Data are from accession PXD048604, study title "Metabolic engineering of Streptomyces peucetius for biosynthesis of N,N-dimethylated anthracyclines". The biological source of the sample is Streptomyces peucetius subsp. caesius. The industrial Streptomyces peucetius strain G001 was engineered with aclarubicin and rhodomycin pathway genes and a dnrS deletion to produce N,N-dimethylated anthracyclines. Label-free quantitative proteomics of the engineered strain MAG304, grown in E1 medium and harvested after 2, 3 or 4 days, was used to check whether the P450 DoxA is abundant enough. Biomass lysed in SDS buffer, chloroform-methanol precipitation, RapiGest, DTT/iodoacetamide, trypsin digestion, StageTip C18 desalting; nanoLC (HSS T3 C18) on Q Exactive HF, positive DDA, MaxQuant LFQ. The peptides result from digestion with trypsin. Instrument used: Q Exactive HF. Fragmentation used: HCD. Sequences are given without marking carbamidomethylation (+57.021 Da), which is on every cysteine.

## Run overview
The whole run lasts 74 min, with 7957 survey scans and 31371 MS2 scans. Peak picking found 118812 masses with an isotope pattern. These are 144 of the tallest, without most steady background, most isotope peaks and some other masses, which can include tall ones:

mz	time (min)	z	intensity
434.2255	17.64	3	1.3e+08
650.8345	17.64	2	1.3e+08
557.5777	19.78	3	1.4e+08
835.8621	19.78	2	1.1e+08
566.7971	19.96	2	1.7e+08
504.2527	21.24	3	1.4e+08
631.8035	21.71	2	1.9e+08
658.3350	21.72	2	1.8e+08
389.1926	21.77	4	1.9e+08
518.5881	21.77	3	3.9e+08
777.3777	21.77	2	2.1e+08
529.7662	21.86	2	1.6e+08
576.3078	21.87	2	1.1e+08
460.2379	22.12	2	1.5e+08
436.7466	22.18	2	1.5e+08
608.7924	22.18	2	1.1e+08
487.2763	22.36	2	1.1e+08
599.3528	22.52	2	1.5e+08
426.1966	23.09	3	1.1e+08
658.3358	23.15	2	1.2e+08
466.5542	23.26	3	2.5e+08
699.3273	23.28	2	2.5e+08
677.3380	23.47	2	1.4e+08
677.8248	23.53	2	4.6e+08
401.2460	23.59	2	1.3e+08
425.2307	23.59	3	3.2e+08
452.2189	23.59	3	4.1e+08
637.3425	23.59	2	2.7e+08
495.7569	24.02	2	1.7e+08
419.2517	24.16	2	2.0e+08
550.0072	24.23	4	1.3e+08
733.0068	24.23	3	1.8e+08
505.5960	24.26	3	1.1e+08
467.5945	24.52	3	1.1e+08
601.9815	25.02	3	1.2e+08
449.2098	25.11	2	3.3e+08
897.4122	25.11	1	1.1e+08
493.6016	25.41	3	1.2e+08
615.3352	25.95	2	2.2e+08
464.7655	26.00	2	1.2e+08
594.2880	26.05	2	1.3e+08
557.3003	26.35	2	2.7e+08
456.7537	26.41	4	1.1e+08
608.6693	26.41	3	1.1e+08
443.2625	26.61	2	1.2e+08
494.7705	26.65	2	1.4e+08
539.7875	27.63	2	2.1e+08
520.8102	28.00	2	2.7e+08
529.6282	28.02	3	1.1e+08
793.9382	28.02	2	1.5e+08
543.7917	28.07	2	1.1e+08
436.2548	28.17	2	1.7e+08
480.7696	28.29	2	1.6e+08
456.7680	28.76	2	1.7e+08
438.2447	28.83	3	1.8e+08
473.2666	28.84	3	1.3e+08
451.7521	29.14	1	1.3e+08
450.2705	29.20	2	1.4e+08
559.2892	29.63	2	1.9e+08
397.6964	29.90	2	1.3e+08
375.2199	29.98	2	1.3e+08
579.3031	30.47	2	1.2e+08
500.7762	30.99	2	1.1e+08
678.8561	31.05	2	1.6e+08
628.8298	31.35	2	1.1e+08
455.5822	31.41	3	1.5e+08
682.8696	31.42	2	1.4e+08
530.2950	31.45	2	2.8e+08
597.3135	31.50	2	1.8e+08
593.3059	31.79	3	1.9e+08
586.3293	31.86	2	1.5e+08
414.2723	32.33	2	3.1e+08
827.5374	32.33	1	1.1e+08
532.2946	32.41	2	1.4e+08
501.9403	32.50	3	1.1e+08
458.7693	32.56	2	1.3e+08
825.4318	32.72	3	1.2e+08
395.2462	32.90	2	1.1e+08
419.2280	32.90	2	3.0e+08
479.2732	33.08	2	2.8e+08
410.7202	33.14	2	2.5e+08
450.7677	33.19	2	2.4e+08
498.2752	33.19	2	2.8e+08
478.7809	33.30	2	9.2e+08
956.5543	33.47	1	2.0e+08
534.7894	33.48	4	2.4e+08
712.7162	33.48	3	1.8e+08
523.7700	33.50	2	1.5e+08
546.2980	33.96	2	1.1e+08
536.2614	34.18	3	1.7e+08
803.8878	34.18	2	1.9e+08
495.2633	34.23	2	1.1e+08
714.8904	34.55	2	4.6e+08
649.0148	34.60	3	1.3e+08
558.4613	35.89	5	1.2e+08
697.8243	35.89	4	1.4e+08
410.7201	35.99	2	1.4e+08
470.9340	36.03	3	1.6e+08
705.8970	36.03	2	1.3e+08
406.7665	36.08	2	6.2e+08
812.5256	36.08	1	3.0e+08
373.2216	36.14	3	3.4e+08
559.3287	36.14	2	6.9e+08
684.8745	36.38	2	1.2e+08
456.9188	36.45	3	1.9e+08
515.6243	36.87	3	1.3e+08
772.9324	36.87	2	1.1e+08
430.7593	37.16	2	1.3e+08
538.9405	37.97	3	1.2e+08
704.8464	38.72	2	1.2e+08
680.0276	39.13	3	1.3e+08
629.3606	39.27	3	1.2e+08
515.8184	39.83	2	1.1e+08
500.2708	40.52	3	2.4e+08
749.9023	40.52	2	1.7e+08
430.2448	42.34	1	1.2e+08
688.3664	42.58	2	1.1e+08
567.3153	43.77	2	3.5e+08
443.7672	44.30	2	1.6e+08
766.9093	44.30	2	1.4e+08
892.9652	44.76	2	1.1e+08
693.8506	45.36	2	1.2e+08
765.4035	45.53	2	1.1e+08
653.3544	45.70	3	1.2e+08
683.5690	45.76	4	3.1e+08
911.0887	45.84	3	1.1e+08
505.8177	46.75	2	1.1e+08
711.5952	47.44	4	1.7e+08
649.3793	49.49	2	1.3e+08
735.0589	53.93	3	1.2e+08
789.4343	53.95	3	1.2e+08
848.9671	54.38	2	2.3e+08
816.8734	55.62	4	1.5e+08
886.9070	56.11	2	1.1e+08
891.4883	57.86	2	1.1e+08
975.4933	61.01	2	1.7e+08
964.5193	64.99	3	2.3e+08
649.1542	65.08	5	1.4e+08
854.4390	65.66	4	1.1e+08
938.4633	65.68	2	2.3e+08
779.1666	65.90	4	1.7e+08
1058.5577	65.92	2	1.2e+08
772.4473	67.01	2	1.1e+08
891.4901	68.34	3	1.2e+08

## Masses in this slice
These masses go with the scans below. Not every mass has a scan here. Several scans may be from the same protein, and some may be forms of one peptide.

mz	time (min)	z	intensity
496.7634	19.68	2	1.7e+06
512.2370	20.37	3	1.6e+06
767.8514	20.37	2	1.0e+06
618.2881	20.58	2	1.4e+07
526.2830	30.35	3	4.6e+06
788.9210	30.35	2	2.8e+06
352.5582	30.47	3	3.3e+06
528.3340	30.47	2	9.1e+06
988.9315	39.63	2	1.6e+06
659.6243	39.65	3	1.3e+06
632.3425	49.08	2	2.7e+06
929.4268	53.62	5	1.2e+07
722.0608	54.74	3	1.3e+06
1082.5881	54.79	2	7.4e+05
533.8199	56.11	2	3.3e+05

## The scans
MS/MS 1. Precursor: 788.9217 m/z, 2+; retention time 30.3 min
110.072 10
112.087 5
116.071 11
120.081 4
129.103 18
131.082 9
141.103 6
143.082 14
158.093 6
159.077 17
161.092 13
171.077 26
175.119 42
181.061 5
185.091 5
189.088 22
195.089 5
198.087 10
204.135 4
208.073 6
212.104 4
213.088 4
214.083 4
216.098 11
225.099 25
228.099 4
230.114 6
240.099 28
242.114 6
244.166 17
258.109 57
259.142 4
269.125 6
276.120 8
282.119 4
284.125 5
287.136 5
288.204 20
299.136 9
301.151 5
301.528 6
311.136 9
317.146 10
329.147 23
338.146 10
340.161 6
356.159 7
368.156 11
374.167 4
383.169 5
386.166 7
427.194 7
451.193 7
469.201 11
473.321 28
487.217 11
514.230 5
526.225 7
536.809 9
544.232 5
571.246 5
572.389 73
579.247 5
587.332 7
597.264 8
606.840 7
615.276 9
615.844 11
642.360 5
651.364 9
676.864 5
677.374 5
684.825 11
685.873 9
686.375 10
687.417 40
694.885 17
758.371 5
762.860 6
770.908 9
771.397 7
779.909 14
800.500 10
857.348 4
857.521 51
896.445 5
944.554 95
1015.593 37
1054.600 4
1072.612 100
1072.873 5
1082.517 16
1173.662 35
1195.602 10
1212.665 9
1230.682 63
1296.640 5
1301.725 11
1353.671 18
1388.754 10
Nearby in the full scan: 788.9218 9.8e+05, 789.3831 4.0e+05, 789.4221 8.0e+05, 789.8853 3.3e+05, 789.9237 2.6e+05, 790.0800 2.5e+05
What it could be:
#1 STSAGTGASGIDVGKIR | 0.99
Peak labels: 1072.61: y11; 944.55: y9; 572.39: y5; 1230.68: y13; 258.11: b3-18; 857.52: y8; 175.12: y1; 687.42: y6; 1015.59: y10; 1173.66: y12; 473.32: y4; 171.08: b2-18; 329.15: b4-18; 189.09: b2; 288.20: y2; 159.08: SA internal; 694.89: y15(2+); 779.91: prec-18(2+); 161.09: a2; 216.10: SAG internal; 487.22: b6-18; 1301.73: y14; 615.84: y13(2+); 317.15: TSAG internal; 198.09: SAG-18 internal; 800.50: y7; 1388.75: y15; 686.38: y15-18(2+) 13C; 685.87: y15-18(2+); 536.81: y11(2+); 651.36: y14(2+); 131.08: SA-28 internal; 1212.67: y13-18; 615.28: b8-18; 276.12: b3; 587.33: y12(2+); 386.17: b5-18; 606.84: y13-18(2+); 158.09: y1-17; 230.11: AGT internal; 642.36: y14-18(2+); 287.14: AGTG internal; 544.23: b7-18; 112.09: immonium R-17; 212.10: AGT-18 internal; 1054.60: y11-18

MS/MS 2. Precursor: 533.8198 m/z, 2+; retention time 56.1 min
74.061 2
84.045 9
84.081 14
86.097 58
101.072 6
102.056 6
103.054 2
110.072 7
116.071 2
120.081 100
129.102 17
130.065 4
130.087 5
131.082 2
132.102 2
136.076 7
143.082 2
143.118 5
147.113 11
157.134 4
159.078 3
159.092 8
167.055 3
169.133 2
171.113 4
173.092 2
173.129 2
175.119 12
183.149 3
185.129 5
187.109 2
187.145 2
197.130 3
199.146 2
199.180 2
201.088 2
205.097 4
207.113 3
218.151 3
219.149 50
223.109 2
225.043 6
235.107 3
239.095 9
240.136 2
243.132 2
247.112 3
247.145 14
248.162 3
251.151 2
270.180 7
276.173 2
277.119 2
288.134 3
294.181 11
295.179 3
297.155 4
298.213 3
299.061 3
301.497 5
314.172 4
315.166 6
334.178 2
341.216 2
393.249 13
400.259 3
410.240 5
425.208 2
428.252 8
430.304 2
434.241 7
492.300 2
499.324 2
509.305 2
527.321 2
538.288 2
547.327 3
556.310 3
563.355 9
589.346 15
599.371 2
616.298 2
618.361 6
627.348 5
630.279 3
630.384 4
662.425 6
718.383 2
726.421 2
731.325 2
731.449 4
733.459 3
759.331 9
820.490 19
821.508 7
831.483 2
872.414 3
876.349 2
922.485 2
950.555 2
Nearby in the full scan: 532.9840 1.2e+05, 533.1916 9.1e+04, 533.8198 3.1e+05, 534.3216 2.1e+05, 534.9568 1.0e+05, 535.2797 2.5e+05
What it could be:
#1 VFSAVGIVFK | 0.99
Protein: FmdB family transcriptional regulator (OGH68_15025, A0ABY6I7E9)
Peak labels: 120.08: immonium F; 86.10: immonium L/I; 219.15: a2; 820.49: y8; 129.10: y1-18; 247.15: b2; 84.08: immonium K-17; 393.25: y3; 294.18: y2; 147.11: y1; 563.36: y5; 270.18: VGI internal; 315.17: SAVG internal; 662.43: y6; 143.12: AV-28 internal; 130.09: y1-17; 171.11: AV internal; 733.46: y7; 159.08: SA internal; 235.11: FS internal; 207.11: FS-28 internal; 131.08: SA-28 internal; 341.22: AVGI internal; 334.18: b3; 276.17: y2-18

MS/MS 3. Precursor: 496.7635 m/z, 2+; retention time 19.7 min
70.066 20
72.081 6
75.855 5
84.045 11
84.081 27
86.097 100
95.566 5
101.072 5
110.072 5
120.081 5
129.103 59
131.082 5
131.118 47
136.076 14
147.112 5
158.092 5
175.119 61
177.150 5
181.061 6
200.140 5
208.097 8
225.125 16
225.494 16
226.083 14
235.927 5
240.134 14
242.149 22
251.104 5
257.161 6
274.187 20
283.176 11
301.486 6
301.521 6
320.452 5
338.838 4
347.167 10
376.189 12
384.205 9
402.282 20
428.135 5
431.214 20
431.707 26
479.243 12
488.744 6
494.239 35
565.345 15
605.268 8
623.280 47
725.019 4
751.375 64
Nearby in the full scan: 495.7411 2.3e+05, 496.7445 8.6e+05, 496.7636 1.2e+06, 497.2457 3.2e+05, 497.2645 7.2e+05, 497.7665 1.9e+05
What it could be:
#1 LQKEFGDR | 0.99
Protein: Glutathione peroxidase (OGH68_04580, A0ABY6I1F9)
Peak labels: 86.10: immonium L/I; 751.38: y6; 175.12: y1; 623.28: y5; 494.24: y4; 84.08: immonium K-17; 431.71: y7-17(2+); 242.15: b2; 431.21: y7-18(2+); 225.13: b2-17; 376.19: y6(2+); 84.05: immonium E-18; 347.17: y3; 605.27: y5-18; 257.16: QK internal; 120.08: immonium F; 101.07: immonium Q; 158.09: y1-17

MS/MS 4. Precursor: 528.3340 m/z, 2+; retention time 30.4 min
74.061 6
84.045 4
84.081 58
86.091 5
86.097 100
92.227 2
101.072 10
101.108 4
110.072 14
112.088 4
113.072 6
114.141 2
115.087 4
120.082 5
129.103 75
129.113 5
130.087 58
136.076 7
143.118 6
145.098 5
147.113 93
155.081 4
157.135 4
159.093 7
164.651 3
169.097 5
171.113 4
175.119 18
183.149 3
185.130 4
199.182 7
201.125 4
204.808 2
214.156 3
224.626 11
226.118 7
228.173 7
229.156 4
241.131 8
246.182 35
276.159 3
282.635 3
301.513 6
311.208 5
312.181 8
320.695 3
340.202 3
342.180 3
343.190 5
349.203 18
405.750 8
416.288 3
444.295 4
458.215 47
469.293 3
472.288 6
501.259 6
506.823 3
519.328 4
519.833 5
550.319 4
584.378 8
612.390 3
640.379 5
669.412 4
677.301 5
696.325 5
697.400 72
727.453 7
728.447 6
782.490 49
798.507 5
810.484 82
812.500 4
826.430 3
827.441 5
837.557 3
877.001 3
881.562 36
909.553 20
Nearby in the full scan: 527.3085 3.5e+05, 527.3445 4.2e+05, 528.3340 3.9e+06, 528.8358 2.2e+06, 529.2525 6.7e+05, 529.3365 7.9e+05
What it could be:
#1 TRTLPAGLVK | 0.99
Peak labels: 86.10: immonium L/I; 147.11: y1; 810.48: b8; 129.10: y1-18; 697.40: b7; 84.08: immonium K-17; 130.09: y1-17; 782.49: a8; 881.56: a9; 246.18: y2; 909.55: b9; 349.20: b7(2+); 405.75: b8(2+); 584.38: y6; 312.18: b6-17(2+); 241.13: b2-17; 226.12: PAG internal; 228.17: y2-18; 143.12: GL-28 internal; 74.06: a1; 472.29: b4; 640.38: b6; 169.10: PA internal; 798.51: y8; 519.83: prec-18(2+) 13C; 129.11: immonium R; 519.33: prec-18(2+); 112.09: immonium R-17; 101.11: immonium K; 171.11: GL internal; 229.16: y2-17; 444.30: a4; 416.29: y4; 320.70: b6(2+); 469.29: y9-17(2+); 340.20: b7-18(2+); 342.18: b3-17

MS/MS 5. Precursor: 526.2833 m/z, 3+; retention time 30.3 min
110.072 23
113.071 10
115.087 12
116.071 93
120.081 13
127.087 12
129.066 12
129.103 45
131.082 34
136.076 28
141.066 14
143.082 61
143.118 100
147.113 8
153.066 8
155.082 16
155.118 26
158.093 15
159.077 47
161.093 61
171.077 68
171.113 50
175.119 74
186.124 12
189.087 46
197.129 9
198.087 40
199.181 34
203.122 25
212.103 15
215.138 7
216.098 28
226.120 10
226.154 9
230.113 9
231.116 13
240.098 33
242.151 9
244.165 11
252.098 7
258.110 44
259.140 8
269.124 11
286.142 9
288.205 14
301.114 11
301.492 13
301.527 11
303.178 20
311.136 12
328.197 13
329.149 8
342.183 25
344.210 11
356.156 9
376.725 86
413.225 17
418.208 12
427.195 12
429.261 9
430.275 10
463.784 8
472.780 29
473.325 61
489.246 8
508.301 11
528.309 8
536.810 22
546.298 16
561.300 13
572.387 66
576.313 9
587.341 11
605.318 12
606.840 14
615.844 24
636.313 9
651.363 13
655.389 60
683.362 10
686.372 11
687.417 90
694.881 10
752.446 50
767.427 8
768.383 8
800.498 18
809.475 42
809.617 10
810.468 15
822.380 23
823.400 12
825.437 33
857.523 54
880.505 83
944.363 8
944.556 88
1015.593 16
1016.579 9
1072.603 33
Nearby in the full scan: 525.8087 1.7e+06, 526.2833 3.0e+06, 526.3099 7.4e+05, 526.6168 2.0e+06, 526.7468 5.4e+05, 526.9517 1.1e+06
Same neutral mass as scan 1, in a different charge state and at about the same time. Recurring here: that scan's y9, y10, y11, y11(2+), y12(2+), y13(2+), y14(2+) and y15(2+).
What it could be:
#1 STSAGTGASGIDVGKIR | 0.99
Peak labels: 687.42: y6; 944.56: y9; 175.12: y1; 171.08: b2-18; 572.39: y5; 473.33: y4; 161.09: a2; 857.52: y8; 189.09: b2; 258.11: b3-18; 198.09: SAG-18 internal; 1072.60: y11; 472.78: y9(2+); 216.10: SAG internal; 615.84: y13(2+); 536.81: y11(2+); 800.50: y7; 1015.59: y10; 212.10: AGT-18 internal; 158.09: y1-17; 606.84: y13-18(2+); 288.21: y2; 651.36: y14(2+); 686.37: y15-17(2+); 587.34: y12(2+); 344.21: y6(2+); 508.30: y10(2+); 694.88: y15(2+); 230.11: AGT internal; 636.31: b15-18(2+); 429.26: y8(2+); 286.14: GID internal; 329.15: b4-18

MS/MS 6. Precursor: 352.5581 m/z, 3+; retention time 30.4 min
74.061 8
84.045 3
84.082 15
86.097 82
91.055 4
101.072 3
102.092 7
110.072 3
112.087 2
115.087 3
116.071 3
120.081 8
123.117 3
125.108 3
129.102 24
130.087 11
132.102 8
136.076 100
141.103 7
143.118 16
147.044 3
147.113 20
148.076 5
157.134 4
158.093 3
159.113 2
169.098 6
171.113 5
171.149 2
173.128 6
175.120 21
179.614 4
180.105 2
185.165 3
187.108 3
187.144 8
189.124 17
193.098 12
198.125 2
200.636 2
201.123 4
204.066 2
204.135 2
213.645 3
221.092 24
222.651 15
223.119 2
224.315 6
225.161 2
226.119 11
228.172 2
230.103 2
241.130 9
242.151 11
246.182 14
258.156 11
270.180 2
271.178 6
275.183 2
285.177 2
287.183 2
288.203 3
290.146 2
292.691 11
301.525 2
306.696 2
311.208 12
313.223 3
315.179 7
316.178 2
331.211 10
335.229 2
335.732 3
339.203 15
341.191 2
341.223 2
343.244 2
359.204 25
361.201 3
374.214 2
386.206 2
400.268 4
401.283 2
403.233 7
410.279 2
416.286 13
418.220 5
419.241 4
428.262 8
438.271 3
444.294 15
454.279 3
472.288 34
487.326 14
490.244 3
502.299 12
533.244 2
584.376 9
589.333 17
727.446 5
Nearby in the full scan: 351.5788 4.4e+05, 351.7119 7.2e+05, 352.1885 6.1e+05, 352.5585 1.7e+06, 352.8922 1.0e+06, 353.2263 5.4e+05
Same neutral mass as scan 4, in a different charge state and at about the same time. The peaks in common include that scan's b4, y1, y2, y4 and y6.
What it could be:
#1 TRTLPAGLVK | 0.99
Peak labels: 86.10: immonium L/I; 472.29: b4; 359.20: b3; 129.10: y1-18; 147.11: y1; 444.29: a4; 84.08: immonium K-17; 339.20: LPAG internal; 487.33: y5; 246.18: y2; 416.29: y4; 130.09: y1-17; 258.16: b2; 226.12: PAG internal; 242.15: AGL internal; 292.69: y6(2+); 331.21: a3; 584.38: y6; 241.13: b2-17; 74.06: y1(2+); 438.27: PAGLV internal; 454.28: b4-18; 228.17: y2-18; 285.18: b5(2+); 270.18: GLV internal; 341.19: b3-18; 180.11: b3(2+); 112.09: immonium R-17

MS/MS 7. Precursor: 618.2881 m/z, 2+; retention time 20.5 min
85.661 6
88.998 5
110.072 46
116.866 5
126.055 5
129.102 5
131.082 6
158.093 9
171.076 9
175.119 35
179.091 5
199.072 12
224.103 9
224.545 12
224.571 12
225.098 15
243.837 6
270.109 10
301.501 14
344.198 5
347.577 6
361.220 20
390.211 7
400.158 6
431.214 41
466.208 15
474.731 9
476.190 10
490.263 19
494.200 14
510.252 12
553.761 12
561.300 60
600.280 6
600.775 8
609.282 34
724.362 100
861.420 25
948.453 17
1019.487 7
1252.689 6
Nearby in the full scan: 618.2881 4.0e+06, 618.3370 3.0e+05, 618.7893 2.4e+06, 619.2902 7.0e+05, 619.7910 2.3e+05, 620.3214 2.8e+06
What it could be: none found

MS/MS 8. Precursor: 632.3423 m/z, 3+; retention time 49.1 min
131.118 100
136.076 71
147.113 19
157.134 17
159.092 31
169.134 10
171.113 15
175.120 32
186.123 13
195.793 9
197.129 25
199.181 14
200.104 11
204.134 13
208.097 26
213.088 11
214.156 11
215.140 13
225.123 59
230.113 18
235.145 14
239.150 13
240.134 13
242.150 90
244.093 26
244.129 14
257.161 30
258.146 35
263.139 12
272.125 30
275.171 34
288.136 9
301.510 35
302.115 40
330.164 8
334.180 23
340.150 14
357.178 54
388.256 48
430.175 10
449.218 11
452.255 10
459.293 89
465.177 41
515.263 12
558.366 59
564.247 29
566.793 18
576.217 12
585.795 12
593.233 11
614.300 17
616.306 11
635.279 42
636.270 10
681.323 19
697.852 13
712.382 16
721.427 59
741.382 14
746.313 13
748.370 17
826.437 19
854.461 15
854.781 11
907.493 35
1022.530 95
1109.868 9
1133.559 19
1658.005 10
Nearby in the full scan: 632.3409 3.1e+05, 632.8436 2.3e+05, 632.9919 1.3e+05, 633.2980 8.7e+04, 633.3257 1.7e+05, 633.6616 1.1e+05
What it could be: unidentified

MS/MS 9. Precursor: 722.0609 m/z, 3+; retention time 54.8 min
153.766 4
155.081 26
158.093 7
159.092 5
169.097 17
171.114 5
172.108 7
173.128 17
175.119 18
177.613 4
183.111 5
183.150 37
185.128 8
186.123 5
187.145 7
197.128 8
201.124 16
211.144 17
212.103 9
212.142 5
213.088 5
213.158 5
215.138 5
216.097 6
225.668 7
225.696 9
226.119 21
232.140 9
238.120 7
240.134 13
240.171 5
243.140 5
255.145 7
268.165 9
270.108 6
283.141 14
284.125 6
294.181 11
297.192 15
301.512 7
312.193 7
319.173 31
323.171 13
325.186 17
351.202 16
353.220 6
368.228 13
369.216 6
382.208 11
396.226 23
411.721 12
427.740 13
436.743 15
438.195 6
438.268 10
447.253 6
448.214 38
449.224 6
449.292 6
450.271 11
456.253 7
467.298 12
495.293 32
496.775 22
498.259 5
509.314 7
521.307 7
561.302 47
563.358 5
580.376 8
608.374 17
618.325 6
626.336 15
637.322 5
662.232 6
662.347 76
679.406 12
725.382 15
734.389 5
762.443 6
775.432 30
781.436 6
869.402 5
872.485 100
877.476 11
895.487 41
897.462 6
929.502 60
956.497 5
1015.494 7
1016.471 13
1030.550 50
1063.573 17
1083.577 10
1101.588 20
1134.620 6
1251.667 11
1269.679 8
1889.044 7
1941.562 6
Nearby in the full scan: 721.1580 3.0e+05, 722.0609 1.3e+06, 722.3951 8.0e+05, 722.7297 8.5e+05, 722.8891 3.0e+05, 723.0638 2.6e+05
What it could be:
#1 LGPGAVLATDPAATGPLTIESGR | 0.99
Peak labels: 872.49: y8; 662.35: y6; 929.50: y9; 1030.55: y10; 561.30: y5; 895.49: b10; 448.21: y4; 183.15: PL-28 internal; 495.29: b6; 319.17: y3; 775.43: y7; 155.08: GP internal; 396.23: b5; 226.12: PGA internal; 1101.59: y11; 175.12: y1; 608.37: b7; 1063.57: b12; 211.14: PL internal; 169.10: PA internal; 325.19: b4; 626.34: y13-18(2+); 297.19: a4; 436.74: y8(2+); 283.14: GPGA internal; 240.13: PAA internal; 427.74: y8-18(2+); 368.23: a5; 679.41: b8; 467.30: a6; 877.48: b10-18; 1251.67: y13-18; 294.18: PLT-18 internal; 438.27: PGAVL internal; 1083.58: y11-18; 268.17: b3; 212.10: GPG internal; 232.14: y2; 185.13: LA internal; 197.13: LT-18 internal; 1269.68: y13; 158.09: y1-17; 456.25: y9-18(2+); 312.19: PLT internal; 187.15: LT-28 internal; 762.44: b9-18; 369.22: TGPL internal; 284.13: DPA internal; 1134.62: b13; 216.10: y4-17(2+); 240.17: a3; 215.14: LT internal; 213.16: VL internal; 213.09: DP internal; 171.11: b2

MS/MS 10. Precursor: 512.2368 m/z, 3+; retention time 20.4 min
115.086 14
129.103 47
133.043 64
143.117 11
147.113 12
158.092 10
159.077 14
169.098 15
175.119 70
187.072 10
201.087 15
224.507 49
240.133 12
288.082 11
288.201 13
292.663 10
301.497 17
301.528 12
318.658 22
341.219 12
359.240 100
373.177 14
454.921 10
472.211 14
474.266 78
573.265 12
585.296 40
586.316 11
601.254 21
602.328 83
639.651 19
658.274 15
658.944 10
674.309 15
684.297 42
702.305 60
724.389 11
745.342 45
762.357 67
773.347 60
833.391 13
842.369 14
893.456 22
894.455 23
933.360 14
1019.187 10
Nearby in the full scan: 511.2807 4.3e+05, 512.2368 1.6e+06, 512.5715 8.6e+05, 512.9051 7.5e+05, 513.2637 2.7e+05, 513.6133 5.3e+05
What it could be:
#1 AERDETACQDALR | 0.99
Peak labels: 359.24: y3; 602.33: y5; 474.27: y4; 175.12: y1; 762.36: y6; 133.04: immonium C(cam); 702.31: b6; 773.35: b7; 745.34: y6-17; 684.30: b6-18; 585.30: y5-17; 601.25: b5; 201.09: b2; 674.31: a6; 159.08: DA-28 internal; 933.36: b8; 472.21: b4; 288.20: y2; 833.39: y7; 573.27: a5; 187.07: DA internal; 158.09: y1-17; 292.66: y5-18(2+)

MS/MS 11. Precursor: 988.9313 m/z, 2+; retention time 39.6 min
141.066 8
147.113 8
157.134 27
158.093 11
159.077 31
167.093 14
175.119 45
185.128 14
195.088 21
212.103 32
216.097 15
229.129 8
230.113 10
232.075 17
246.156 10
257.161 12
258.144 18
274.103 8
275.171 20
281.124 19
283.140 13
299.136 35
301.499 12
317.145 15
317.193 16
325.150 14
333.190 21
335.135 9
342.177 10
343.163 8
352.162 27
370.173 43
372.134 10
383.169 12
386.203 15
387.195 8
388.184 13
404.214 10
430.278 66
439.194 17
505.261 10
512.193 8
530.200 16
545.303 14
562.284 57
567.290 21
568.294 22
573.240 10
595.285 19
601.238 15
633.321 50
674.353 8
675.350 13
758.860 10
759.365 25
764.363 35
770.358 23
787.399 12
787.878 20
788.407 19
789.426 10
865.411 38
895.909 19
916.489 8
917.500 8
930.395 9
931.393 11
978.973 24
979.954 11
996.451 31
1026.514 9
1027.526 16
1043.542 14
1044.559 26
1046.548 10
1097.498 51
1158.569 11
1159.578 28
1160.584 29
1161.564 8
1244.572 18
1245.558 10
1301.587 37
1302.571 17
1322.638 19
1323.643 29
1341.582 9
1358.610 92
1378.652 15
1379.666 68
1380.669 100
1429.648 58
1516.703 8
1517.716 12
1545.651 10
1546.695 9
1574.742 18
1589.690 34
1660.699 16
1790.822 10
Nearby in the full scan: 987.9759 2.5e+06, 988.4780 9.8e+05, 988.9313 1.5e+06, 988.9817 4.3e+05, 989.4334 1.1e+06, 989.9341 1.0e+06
What it could be:
#1 SAGTACAGGFTMTMAGTEQK | 0.99
Peak labels: 1358.61: y13; 1429.65: y14; 562.28: y5; 1097.50: y10; 633.32: y6; 370.17: b5-18; 865.41: y8; 1301.59: y12; 764.36: y7; 299.14: b4-18; 1589.69: y15; 212.10: AGT-18 internal; 996.45: y9; 159.08: b2; 275.17: y2; 1244.57: y11; 258.14: y2-17; 530.20: b6-18; 1660.70: y16; 386.20: y3-18; 317.15: b4; 216.10: b3; 601.24: b7-18; 388.18: b5; 257.16: y2-18; 404.21: y3; 505.26: y4; 230.11: AGT internal; 1341.58: y13-17; 141.07: b2-18; 147.11: y1

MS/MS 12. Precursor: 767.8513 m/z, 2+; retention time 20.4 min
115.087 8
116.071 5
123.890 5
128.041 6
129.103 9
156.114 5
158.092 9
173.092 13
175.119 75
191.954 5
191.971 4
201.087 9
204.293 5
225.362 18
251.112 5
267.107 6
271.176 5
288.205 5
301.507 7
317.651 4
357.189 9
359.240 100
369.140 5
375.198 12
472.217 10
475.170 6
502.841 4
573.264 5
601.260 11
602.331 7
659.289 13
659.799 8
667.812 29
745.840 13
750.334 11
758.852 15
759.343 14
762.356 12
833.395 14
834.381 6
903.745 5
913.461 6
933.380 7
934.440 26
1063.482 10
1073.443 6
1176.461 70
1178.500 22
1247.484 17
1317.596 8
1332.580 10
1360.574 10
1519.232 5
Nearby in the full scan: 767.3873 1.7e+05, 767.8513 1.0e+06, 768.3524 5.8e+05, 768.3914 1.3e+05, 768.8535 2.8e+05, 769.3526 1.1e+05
Same neutral mass as scan 10, in a different charge state and at about the same time. The peaks in common include that scan's b5, b8, y1, y2, y3, y5, y6 and y7.
What it could be:
#1 AERDETACQDALR | 0.99
Peak labels: 359.24: y3; 175.12: y1; 1176.46: b10; 667.81: y11(2+); 934.44: y8; 1178.50: y10; 1247.48: b11; 758.85: prec-18(2+); 759.34: prec-17(2+); 833.40: y7; 173.09: a2; 659.29: y11-17(2+); 762.36: y6; 601.26: b5; 472.22: b4; 1063.48: y9; 1360.57: b12; 1332.58: a12; 158.09: y1-17; 201.09: b2; 357.19: b3; 1317.60: y11-17; 602.33: y5; 933.38: b8; 573.26: a5; 271.18: y2-17; 288.21: y2

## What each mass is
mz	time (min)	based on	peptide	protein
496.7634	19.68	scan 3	LQKEFGDR	Glutathione peroxidase (A0ABY6I1F9)
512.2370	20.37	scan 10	AERDETACQDALR	-
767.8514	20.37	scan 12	AERDETACQDALR	-
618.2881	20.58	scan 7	no label	-
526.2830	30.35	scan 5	STSAGTGASGIDVGKIR	-
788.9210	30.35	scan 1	STSAGTGASGIDVGKIR	-
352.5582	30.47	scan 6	TRTLPAGLVK	-
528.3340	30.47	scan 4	TRTLPAGLVK	-
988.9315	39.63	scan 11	SAGTACAGGFTMTMAGTEQK	-
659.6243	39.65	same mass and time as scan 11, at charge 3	SAGTACAGGFTMTMAGTEQK	-
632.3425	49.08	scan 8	no label	-
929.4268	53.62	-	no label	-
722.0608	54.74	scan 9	LGPGAVLATDPAATGPLTIESGR	-
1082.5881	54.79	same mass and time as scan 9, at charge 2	LGPGAVLATDPAATGPLTIESGR	-
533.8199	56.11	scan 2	VFSAVGIVFK	FmdB family transcriptional regulator (A0ABY6I7E9)